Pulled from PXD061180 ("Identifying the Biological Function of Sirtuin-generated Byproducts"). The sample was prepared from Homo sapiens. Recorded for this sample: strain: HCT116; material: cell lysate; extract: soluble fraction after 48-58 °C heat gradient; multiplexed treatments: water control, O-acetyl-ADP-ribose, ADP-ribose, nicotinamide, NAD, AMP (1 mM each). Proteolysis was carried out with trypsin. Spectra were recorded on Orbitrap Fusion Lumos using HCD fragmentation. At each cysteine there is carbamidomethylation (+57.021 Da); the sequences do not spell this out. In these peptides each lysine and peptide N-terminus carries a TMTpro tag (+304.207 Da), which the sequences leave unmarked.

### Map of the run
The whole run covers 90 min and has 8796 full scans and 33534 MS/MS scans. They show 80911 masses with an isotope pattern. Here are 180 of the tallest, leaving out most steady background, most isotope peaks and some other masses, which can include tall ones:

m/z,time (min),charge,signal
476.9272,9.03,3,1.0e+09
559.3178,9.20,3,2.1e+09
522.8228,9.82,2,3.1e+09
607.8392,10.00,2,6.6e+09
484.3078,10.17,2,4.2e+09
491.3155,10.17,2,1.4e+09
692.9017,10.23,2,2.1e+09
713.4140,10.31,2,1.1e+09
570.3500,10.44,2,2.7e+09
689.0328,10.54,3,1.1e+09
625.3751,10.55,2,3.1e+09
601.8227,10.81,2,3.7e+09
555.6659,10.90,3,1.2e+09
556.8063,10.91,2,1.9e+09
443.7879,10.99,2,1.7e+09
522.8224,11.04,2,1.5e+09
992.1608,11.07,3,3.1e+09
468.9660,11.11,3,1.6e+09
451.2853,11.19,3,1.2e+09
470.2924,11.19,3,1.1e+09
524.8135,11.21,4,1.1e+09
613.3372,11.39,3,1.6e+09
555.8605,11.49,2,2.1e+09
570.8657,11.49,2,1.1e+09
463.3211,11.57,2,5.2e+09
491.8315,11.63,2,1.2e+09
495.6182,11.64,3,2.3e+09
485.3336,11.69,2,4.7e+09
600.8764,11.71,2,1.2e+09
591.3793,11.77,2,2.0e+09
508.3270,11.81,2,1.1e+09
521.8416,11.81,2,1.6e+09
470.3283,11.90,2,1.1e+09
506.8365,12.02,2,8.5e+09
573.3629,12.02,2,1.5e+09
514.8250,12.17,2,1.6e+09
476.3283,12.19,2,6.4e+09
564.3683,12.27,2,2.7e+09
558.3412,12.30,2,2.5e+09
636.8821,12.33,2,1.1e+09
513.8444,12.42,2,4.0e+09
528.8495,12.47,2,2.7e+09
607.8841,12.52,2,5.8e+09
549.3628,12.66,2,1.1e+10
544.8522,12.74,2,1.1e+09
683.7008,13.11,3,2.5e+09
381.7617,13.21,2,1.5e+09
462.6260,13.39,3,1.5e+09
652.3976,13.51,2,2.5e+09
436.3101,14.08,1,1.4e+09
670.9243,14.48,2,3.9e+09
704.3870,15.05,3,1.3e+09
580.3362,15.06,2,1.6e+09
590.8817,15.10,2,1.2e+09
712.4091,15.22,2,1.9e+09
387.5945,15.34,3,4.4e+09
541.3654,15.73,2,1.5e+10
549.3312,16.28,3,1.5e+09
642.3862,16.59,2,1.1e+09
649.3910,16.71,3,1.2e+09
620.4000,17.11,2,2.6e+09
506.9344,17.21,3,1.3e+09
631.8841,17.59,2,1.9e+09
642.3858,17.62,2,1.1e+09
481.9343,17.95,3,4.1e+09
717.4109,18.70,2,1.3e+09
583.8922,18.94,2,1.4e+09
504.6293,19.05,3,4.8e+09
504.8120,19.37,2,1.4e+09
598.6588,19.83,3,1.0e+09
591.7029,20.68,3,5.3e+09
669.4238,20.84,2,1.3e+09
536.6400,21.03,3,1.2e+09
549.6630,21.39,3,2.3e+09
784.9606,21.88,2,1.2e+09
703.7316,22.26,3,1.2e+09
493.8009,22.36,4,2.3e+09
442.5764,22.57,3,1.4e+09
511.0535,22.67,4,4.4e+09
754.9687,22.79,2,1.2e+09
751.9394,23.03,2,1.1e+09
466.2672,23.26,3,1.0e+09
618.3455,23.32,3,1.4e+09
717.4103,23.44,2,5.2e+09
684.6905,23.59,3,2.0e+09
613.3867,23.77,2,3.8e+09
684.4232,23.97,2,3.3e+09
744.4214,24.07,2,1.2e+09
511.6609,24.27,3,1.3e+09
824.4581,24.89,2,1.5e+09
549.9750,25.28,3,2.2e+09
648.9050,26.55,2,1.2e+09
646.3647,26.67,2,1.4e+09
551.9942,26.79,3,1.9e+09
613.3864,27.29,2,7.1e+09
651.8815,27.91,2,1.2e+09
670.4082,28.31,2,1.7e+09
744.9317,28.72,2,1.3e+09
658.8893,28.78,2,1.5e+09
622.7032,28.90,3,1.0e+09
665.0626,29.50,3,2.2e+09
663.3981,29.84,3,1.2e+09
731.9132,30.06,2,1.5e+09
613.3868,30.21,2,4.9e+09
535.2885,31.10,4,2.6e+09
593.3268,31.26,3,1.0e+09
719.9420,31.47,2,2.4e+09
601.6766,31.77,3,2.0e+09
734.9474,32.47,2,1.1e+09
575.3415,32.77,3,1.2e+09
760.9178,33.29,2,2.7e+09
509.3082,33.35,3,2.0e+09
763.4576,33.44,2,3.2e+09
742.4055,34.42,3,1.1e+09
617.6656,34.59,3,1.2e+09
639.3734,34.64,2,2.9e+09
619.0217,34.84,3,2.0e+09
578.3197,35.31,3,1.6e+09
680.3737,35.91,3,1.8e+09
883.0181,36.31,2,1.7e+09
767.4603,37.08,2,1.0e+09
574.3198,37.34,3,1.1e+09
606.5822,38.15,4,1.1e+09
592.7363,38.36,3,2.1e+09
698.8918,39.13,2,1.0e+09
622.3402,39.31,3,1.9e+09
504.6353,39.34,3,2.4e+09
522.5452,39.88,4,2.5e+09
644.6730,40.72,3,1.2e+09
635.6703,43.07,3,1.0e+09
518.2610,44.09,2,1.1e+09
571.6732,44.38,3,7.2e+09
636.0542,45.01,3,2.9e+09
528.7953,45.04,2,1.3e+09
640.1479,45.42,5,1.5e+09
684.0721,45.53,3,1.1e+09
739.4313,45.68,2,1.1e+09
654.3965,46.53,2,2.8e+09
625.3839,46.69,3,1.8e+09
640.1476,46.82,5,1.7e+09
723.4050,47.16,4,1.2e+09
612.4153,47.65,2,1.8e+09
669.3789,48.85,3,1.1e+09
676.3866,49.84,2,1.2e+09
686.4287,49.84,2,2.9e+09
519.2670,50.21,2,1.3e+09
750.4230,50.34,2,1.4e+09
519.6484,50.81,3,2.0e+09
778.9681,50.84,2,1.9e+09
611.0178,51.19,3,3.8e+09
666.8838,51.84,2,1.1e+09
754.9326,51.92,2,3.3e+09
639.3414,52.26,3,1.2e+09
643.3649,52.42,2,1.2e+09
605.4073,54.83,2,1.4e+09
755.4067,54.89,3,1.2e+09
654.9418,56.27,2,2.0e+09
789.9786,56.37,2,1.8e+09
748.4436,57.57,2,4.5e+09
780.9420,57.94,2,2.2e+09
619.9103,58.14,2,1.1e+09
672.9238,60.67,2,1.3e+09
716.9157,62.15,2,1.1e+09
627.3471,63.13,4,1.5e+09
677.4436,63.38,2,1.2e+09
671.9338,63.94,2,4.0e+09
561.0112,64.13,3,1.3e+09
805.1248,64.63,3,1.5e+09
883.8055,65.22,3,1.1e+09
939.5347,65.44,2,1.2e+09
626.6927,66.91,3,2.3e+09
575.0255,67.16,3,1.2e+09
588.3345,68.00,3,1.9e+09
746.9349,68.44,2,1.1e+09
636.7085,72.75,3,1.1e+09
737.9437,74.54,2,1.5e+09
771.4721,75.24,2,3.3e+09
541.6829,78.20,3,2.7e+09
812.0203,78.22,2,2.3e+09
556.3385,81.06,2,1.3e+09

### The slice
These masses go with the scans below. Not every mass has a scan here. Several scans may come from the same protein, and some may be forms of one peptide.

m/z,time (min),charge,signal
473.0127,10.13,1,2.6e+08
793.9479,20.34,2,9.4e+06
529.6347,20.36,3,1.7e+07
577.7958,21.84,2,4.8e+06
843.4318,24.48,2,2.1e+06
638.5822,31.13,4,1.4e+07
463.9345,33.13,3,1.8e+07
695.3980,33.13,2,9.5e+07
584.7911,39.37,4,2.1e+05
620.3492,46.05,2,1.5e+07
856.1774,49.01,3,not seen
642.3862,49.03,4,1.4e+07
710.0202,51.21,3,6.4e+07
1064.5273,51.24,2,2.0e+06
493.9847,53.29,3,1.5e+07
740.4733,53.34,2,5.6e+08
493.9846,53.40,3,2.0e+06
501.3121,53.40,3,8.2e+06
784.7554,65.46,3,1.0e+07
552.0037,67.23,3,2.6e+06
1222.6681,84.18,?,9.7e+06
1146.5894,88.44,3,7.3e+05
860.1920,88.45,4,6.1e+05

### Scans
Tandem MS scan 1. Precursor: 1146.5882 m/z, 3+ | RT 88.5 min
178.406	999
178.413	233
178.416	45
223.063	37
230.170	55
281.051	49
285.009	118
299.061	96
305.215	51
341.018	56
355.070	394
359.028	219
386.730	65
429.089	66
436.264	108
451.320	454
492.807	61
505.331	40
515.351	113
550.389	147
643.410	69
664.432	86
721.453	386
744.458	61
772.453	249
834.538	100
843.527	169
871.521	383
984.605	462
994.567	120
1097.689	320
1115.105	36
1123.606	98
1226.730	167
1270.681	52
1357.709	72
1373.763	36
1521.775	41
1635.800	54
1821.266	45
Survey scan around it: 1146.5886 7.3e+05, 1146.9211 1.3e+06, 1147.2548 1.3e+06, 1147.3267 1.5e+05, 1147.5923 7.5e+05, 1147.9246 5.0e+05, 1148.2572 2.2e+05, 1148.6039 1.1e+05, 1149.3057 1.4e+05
Peak identities: 451.320 [y(1)] | 550.389 [y(2)] | 664.432 [y(3)] | 721.453 [y(4)] | 834.538 [y(5)] | 994.567 [y(6)] | 1123.606 [y(7)] | 1270.681 [y(8)] | 1357.709 [y(9)] | 1635.800 [y(11)] | 515.351 [b(2)] | 643.410 [b(3)] | 772.453 [b(4)] | 871.521 [b(5)] | 984.605 [b(6)] | 1097.689 [b(7)] | 1226.730 [b(8)] | 1373.763 [b(9)] | 744.458 [a(4)] | 843.527 [a(5)] | 305.215 [cleaved tag]
Top hit: PIQEVLIEM[+15.9949]TDGGVDYSFECIGNVK
Reliability: 99%
Also possible: none found
From: Alcohol dehydrogenase class-3 (ADH5, P11766)

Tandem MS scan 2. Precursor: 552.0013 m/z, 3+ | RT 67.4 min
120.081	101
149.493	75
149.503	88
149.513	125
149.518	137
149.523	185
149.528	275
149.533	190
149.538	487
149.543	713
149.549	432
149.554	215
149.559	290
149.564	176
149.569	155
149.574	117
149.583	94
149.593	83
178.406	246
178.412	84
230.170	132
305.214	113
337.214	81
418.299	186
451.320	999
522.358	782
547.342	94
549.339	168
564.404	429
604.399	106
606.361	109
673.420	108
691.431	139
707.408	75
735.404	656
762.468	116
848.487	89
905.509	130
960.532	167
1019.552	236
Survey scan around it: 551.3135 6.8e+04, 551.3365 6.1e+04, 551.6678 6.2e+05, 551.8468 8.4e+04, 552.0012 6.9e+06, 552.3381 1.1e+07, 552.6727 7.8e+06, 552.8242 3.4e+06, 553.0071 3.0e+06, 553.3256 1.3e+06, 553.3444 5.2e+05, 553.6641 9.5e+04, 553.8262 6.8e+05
Peak identities: 451.320 [y(1)] | 522.358 [y(2)] | 418.299 [b(1)] | 549.339 [b(2)] | 606.361 [b(3)] | 735.404 [b(4)] | 848.487 [b(5)] | 905.509 [b(6)] | 1019.552 [b(7)] | 707.408 [a(4)] | 305.214 [cleaved tag]
Top hit: LMGELGNIAK
Reliability: 99%
Also possible: none found
From: Guanine deaminase (GDA, Q9Y2T3)

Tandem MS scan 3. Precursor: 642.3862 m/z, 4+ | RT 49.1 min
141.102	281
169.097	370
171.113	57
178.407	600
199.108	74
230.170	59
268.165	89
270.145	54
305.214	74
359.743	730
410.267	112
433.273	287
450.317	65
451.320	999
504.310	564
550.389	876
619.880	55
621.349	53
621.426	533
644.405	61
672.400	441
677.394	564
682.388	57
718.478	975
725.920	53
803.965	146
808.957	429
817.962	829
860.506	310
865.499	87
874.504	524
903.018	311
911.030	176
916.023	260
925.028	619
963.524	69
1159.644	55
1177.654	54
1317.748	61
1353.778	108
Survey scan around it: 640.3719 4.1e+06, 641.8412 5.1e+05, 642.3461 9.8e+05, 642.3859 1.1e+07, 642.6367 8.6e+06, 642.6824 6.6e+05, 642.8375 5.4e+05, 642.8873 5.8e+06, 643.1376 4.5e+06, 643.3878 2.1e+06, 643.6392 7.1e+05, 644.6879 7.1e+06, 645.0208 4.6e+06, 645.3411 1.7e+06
Peak identities: 451.320 [y(1)] | 550.389 [y(2)] | 621.426 [y(3)] | 718.478 [y(4)] | 359.743 [y(4)++] | 410.267 [y(5)++] | 433.273 [b(1)] | 504.310 [b(2)] | 672.400 [b(4)] | 619.880 [b(9)++] | 1353.778 [b(10)] | 677.394 [b(10)++] | 725.920 [b(11)++] | 817.962 [b(13)++] | 874.504 [b(14)++] | 925.028 [b(15)++] | 808.957 [b(13)-H2O++] | 865.499 [b(14)-H2O++] | 916.023 [b(15)-H2O++] | 644.405 [a(4)] | 141.102 [internal AP-CO] | 169.097 [internal AP] | 171.113 [internal AV] | 199.108 [internal PT] | 268.165 [internal PAV] | 270.145 [internal APT] | 682.388 [internal PTVIRD] | 305.214 [cleaved tag]
Top hit: QAPAPTVIRDPPSITPAVK
Reliability: 99%
Also possible: none found
From: Chromatin assembly factor 1 subunit B (CHAF1B, Q13112)

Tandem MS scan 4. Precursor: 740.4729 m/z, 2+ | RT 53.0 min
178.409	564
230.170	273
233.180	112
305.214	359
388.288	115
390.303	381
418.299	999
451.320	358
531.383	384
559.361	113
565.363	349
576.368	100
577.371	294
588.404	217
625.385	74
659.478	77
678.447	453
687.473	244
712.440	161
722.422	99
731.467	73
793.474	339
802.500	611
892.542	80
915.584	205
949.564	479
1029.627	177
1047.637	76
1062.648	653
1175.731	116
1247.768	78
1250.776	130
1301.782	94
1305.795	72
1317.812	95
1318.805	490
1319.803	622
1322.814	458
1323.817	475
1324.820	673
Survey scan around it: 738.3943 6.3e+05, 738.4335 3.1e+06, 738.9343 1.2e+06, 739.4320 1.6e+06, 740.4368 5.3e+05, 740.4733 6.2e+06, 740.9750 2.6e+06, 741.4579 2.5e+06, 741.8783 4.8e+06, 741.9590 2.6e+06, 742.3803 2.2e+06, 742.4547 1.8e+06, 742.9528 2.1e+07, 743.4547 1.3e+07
Peak identities: 451.320 [y(1)] | 565.363 [y(2)] | 678.447 [y(3)] | 793.474 [y(4)] | 892.542 [y(5)] | 949.564 [y(6)] | 1062.648 [y(7)] | 418.299 [b(1)] | 531.383 [b(2)] | 588.404 [b(3)] | 687.473 [b(4)] | 802.500 [b(5)] | 915.584 [b(6)] | 1029.627 [b(7)] | 390.303 [a(1)] | 659.478 [a(4)] | 731.467 [parent-H2O++] | 305.214 [cleaved tag]
Top hit: IIGVDINK
Reliability: 99%
Also possible: none found
From: Alcohol dehydrogenase class-3 (ADH5, P11766)

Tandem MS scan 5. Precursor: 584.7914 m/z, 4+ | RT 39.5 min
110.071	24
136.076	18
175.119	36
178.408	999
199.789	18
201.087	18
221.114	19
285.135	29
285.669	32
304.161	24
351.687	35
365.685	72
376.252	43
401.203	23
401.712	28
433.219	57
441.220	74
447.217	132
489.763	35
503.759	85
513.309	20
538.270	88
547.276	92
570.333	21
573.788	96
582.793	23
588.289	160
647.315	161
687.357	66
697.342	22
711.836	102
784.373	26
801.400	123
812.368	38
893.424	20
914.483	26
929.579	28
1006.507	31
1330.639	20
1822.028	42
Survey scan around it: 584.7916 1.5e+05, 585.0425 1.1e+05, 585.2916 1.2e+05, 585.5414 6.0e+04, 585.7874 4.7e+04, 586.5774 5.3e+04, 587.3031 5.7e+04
Peak identities: 175.119 [y(1)] | 304.161 [y(2)] | 441.220 [y(3)] | 221.114 [y(3)++] | 588.289 [y(4)] | 687.357 [y(5)] | 801.400 [y(6)] | 401.203 [y(6)++] | 914.483 [y(7)] | 1330.639 [y(11)] | 376.252 [b(1)] | 513.309 [b(2)] | 570.333 [b(3)] | 285.669 [b(3)++] | 365.685 [b(4)++] | 893.424 [b(5)] | 447.217 [b(5)++] | 1006.507 [b(6)] | 503.759 [b(6)++] | 547.276 [b(7)++] | 582.793 [b(8)++] | 647.315 [b(9)++] | 711.836 [b(10)++] | 784.373 [y(6)-NH3] | 538.270 [b(7)-H2O++] | 573.788 [b(8)-H2O++] | 201.087 [internal AE] | 285.135 [internal FH] | 110.071 [imm. H] | 136.076 [imm. Y]
Top hit: AHGCYLSAEELNVFHER
Reliability: 99%
Also possible: none found
From: Guanine deaminase (GDA, Q9Y2T3)

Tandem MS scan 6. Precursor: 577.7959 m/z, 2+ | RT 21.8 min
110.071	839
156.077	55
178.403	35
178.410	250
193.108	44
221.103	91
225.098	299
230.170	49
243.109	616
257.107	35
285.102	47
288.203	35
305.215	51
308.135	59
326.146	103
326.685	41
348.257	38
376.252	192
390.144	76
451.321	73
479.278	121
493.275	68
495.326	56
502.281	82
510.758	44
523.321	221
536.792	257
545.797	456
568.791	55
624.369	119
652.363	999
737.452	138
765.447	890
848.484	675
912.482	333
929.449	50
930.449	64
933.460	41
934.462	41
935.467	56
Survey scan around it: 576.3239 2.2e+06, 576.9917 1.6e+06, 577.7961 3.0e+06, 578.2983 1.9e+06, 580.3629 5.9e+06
Peak identities: 243.109 [y(2)] | 390.144 [y(3)] | 376.252 [b(1)] | 523.321 [b(2)] | 652.363 [b(3)] | 765.447 [b(4)] | 912.482 [b(5)] | 225.098 [y(2)-H2O] | 326.146 [y(3)-CH4SO] | 848.484 [b(5)-CH4SO] | 348.257 [a(1)] | 495.326 [a(2)] | 624.369 [a(3)] | 737.452 [a(4)] | 545.797 [parent-CH4SO++] | 568.791 [parent-H2O++] | 257.107 [internal M[+15.9949]H-CO] | 285.102 [internal M[+15.9949]H] | 110.071 [imm. H] | 305.215 [cleaved tag]
Top hit: AFELM[+15.9949]HS
Reliability: 98%
Also possible: none found
From: Alcohol dehydrogenase class-3 (ADH5, P11766)

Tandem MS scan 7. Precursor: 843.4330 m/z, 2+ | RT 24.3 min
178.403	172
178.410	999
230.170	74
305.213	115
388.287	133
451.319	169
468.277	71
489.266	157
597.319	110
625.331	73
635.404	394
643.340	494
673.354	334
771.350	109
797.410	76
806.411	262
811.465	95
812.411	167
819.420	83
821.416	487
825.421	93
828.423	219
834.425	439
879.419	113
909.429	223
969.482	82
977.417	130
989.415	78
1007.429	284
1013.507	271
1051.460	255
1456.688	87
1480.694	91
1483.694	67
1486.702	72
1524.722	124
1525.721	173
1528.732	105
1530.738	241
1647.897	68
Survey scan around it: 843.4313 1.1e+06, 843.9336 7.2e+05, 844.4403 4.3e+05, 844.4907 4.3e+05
Peak identities: no assignments
Top hit: no confident match

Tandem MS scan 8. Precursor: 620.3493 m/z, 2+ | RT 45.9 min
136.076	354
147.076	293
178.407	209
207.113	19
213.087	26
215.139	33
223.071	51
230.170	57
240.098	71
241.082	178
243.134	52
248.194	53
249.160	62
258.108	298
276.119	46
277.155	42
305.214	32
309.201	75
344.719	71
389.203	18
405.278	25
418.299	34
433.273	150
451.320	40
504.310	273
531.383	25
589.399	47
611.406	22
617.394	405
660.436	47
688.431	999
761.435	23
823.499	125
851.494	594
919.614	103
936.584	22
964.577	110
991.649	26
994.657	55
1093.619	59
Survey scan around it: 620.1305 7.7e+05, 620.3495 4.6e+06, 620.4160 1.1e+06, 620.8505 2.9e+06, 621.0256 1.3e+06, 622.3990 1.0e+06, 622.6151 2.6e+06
Peak identities: 147.076 [y(1)] | 276.119 [y(2)] | 389.203 [y(3)] | 433.273 [b(1)] | 504.310 [b(2)] | 617.394 [b(3)] | 688.431 [b(4)] | 851.494 [b(5)] | 964.577 [b(6)] | 1093.619 [b(7)] | 258.108 [y(2)-H2O] | 405.278 [a(1)] | 589.399 [a(3)] | 660.436 [a(4)] | 823.499 [a(5)] | 936.584 [a(6)] | 215.139 [internal LE-CO] | 243.134 [internal LE] | 249.160 [internal YL-CO] | 277.155 [internal YL] | 136.076 [imm. Y] | 305.214 [cleaved tag]
Top hit: QALAYLEQ
Reliability: 99%
Also possible: none found
From: Nuclear pore complex protein Nup93 (NUP93, Q8N1F7)

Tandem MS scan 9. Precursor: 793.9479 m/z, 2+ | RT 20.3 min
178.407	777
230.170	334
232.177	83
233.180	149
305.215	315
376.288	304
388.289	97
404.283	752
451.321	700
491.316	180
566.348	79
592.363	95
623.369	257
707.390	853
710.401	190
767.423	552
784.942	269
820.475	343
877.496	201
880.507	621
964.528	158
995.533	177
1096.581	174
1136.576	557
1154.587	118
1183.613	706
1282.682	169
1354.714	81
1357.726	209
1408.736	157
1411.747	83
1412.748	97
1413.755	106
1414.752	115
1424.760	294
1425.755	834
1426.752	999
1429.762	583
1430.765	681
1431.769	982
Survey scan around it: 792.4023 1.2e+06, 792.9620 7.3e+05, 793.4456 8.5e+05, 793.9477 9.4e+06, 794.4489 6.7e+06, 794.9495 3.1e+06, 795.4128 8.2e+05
Peak identities: 451.321 [y(1)] | 566.348 [y(2)] | 623.369 [y(3)] | 710.401 [y(4)] | 767.423 [y(5)] | 880.507 [y(6)] | 995.533 [y(7)] | 1096.581 [y(8)] | 1183.613 [y(9)] | 404.283 [b(1)] | 491.316 [b(2)] | 592.363 [b(3)] | 707.390 [b(4)] | 820.475 [b(5)] | 877.496 [b(6)] | 964.528 [b(7)] | 1136.576 [b(9)] | 376.288 [a(1)] | 784.942 [parent-H2O++] | 305.215 [cleaved tag]
Top hit: VSTDLGSGDK
Reliability: 99%
Also possible: none found
From: Protein LZIC (LZIC, Q8WZA0)

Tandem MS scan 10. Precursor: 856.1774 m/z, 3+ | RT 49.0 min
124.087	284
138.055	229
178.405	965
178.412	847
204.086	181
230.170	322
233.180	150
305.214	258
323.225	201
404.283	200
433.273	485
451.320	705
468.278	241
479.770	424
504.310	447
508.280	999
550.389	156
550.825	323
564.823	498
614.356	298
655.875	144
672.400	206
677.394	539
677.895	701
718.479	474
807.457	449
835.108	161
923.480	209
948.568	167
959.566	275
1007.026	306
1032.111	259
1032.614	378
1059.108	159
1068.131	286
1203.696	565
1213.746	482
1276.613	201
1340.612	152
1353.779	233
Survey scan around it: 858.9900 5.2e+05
Same neutral mass as scan 3, at another charge and at about the same time. Shared peaks include that scan's b(1), b(2), b(4), b(10), b(10)++, y(1), y(2) and y(4).
Peak identities: 451.320 [y(1)] | 550.389 [y(2)] | 718.479 [y(4)] | 1213.746 [y(9)] | 1032.111 [y(17)++] | 433.273 [b(1)] | 504.310 [b(2)] | 672.400 [b(4)] | 1353.779 [b(10)] | 677.394 [b(10)++] | 305.214 [cleaved tag] | 677.895 [b(10)++ isotope] | 1032.614 [y(17)++ isotope]
Top hit: QAPAPTVIRDPPSITPAVK
Reliability: 90%
Also possible: none found
From: Chromatin assembly factor 1 subunit B (CHAF1B, Q13112)

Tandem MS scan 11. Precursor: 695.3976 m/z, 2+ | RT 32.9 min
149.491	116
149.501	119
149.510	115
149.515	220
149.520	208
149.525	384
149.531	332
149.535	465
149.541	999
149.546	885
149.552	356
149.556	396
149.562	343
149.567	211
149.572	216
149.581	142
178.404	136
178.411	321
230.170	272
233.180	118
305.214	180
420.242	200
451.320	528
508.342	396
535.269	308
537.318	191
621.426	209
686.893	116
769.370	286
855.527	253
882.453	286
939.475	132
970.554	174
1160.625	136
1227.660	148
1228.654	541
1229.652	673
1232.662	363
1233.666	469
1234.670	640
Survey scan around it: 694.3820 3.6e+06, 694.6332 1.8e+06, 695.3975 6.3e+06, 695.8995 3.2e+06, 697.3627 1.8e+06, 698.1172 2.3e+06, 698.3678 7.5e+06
Peak identities: 451.320 [y(1)] | 508.342 [y(2)] | 621.426 [y(3)] | 855.527 [y(5)] | 970.554 [y(6)] | 420.242 [b(1)] | 535.269 [b(2)] | 769.370 [b(4)] | 882.453 [b(5)] | 939.475 [b(6)] | 305.214 [cleaved tag]
Top hit: DDSFLGK
Reliability: 99%
Also possible: none found
From: Alpha-parvin (PARVA, Q9NVD7)

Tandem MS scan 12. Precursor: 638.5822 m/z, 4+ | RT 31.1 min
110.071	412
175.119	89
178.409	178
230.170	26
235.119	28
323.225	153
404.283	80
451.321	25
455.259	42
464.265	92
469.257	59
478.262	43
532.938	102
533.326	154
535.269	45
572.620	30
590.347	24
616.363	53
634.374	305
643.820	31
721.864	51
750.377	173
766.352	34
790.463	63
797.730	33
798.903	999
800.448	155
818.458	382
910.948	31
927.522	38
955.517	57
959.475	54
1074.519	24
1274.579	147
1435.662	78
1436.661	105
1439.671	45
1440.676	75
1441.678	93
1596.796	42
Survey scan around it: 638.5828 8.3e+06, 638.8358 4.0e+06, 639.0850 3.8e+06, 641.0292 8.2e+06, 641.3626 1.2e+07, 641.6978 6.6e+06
Peak identities: no assignments
Top hit: not identified

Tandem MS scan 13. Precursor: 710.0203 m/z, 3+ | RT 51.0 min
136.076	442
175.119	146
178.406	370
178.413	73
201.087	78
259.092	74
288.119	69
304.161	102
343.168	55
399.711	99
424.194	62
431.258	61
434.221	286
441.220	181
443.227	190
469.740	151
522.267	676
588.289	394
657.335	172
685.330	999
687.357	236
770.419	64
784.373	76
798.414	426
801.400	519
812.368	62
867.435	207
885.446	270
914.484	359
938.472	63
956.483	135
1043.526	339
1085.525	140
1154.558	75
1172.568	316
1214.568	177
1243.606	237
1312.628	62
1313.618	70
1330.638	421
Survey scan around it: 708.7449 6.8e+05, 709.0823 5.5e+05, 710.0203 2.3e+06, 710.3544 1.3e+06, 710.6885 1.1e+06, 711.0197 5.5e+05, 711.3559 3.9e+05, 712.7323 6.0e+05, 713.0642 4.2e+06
Against scan 5, this peptide measures about 208.10 Da lighter. The peaks in common include scan 5's y(1), y(2), y(3), y(4), y(5), y(6), y(7) and y(11). Moved by the same mass: that scan's b(5) to 685.330 (b(3) here), b(6) to 798.414 (b(4) here).
Peak identities: 175.119 [y(1)] | 304.161 [y(2)] | 441.220 [y(3)] | 588.289 [y(4)] | 687.357 [y(5)] | 801.400 [y(6)] | 914.484 [y(7)] | 1043.526 [y(8)] | 1172.568 [y(9)] | 1243.606 [y(10)] | 1330.638 [y(11)] | 522.267 [b(2)] | 685.330 [b(3)] | 798.414 [b(4)] | 885.446 [b(5)] | 956.483 [b(6)] | 1085.525 [b(7)] | 1214.568 [b(8)] | 424.194 [y(3)-NH3] | 784.373 [y(6)-NH3] | 1154.558 [y(9)-H2O] | 1312.628 [y(11)-H2O] | 1313.618 [y(11)-NH3] | 867.435 [b(5)-H2O] | 938.472 [b(6)-H2O] | 657.335 [a(3)] | 770.419 [a(4)] | 201.087 [internal AE] | 259.092 [internal EE] | 288.119 [internal SAE] | 136.076 [imm. Y]
Top hit: GCYLSAEELNVFHER
Reliability: 99%
Also possible: none found
From: Guanine deaminase (GDA, Q9Y2T3)

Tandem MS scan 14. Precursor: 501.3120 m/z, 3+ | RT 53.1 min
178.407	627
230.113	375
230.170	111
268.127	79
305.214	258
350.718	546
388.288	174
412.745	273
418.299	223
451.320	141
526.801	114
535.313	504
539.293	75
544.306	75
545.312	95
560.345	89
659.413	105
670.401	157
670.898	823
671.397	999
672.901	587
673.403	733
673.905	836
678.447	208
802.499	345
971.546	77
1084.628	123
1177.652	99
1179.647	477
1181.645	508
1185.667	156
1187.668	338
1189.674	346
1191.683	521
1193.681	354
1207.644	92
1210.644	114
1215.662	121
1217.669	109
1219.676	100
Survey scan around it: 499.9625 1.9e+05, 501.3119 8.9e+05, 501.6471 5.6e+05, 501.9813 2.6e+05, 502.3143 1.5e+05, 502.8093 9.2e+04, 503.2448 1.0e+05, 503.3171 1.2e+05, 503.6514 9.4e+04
Peak identities: 451.320 [y(1)] | 678.447 [y(3)] | 971.546 [y(6)] | 1084.628 [y(7)] | 418.299 [b(1)] | 305.214 [cleaved tag]
Top hit: IIGVDINK + a sodium ion in place of a proton (+21.982 Da) (site open)
Reliability: 40%
Also possible: none found
From: Alcohol dehydrogenase class-3 (ADH5, P11766), if the peptide is right

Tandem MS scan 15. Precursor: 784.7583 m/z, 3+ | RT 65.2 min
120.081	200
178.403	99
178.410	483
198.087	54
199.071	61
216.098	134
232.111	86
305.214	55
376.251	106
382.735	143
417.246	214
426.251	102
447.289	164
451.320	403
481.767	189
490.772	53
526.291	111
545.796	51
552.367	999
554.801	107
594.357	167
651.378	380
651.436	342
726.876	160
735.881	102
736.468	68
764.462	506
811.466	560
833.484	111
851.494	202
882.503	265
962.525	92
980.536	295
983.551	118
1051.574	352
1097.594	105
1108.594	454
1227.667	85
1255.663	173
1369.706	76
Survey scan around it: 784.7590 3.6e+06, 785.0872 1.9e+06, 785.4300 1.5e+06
Peak identities: 451.320 [y(1)] | 552.367 [y(2)] | 651.436 [y(3)] | 811.466 [y(4)] | 882.503 [y(5)] | 983.551 [y(6)] | 1097.594 [y(7)] | 376.251 [b(1)] | 447.289 [b(2)] | 594.357 [b(3)] | 651.378 [b(4)] | 764.462 [b(5)] | 851.494 [b(6)] | 980.536 [b(7)] | 1051.574 [b(8)] | 1108.594 [b(9)] | 1255.663 [b(10)] | 1369.706 [b(11)] | 833.484 [b(6)-H2O] | 962.525 [b(7)-H2O] | 736.468 [a(5)] | 1227.667 [a(10)] | 198.087 [internal NT-H2O] | 216.098 [internal NT] | 120.081 [imm. F] | 305.214 [cleaved tag]
Top hit: AAFGLSEAGFNTACVTK
Reliability: 99%
Also possible: none found
From: Succinate dehydrogenase [ubiquinone] flavoprotein subunit, mitochondrial (SDHA, P31040)

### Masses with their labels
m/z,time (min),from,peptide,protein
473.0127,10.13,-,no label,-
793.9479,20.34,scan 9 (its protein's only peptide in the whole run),VSTDLGSGDK,LZIC (rests on one peptide)
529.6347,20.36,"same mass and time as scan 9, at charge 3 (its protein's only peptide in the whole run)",VSTDLGSGDK,LZIC (rests on one peptide)
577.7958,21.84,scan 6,AFELM[+15.9949]HS,ADH5
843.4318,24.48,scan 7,no label,-
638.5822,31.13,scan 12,no label,-
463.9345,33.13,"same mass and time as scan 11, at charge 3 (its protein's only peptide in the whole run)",DDSFLGK,PARVA (rests on one peptide)
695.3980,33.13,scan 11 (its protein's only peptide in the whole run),DDSFLGK,PARVA (rests on one peptide)
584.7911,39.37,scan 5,AHGCYLSAEELNVFHER,GDA
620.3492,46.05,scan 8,QALAYLEQ,NUP93
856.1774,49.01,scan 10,QAPAPTVIRDPPSITPAVK,CHAF1B
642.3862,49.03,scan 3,QAPAPTVIRDPPSITPAVK,CHAF1B
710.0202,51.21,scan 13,GCYLSAEELNVFHER,GDA
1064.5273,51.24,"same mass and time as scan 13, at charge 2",GCYLSAEELNVFHER,GDA
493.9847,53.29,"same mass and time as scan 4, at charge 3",IIGVDINK,ADH5
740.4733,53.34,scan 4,IIGVDINK,ADH5
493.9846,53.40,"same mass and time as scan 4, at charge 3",IIGVDINK,ADH5
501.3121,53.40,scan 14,"IIGVDINK, carrying a sodium ion in place of a proton (+21.982 Da) at an undetermined site (only a guess)","ADH5, if the peptide is right"
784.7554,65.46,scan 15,AAFGLSEAGFNTACVTK,SDHA
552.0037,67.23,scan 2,LMGELGNIAK,GDA
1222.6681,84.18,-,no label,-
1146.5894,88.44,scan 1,PIQEVLIEM[+15.9949]TDGGVDYSFECIGNVK,ADH5
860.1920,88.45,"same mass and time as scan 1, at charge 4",PIQEVLIEM[+15.9949]TDGGVDYSFECIGNVK,ADH5

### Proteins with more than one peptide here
- Scans 1, 4 and 6: 3 peptides of Alcohol dehydrogenase class-3 (ADH5, P11766). These scans cover residues 219-226, 249-273 and 358-364 of its 374 residues. Scan 14 may belong here too.
- Scans 2, 5 and 13: 3 peptides of Guanine deaminase (GDA, Q9Y2T3). These scans cover residues 222-231 and 278-294 of its 454 residues.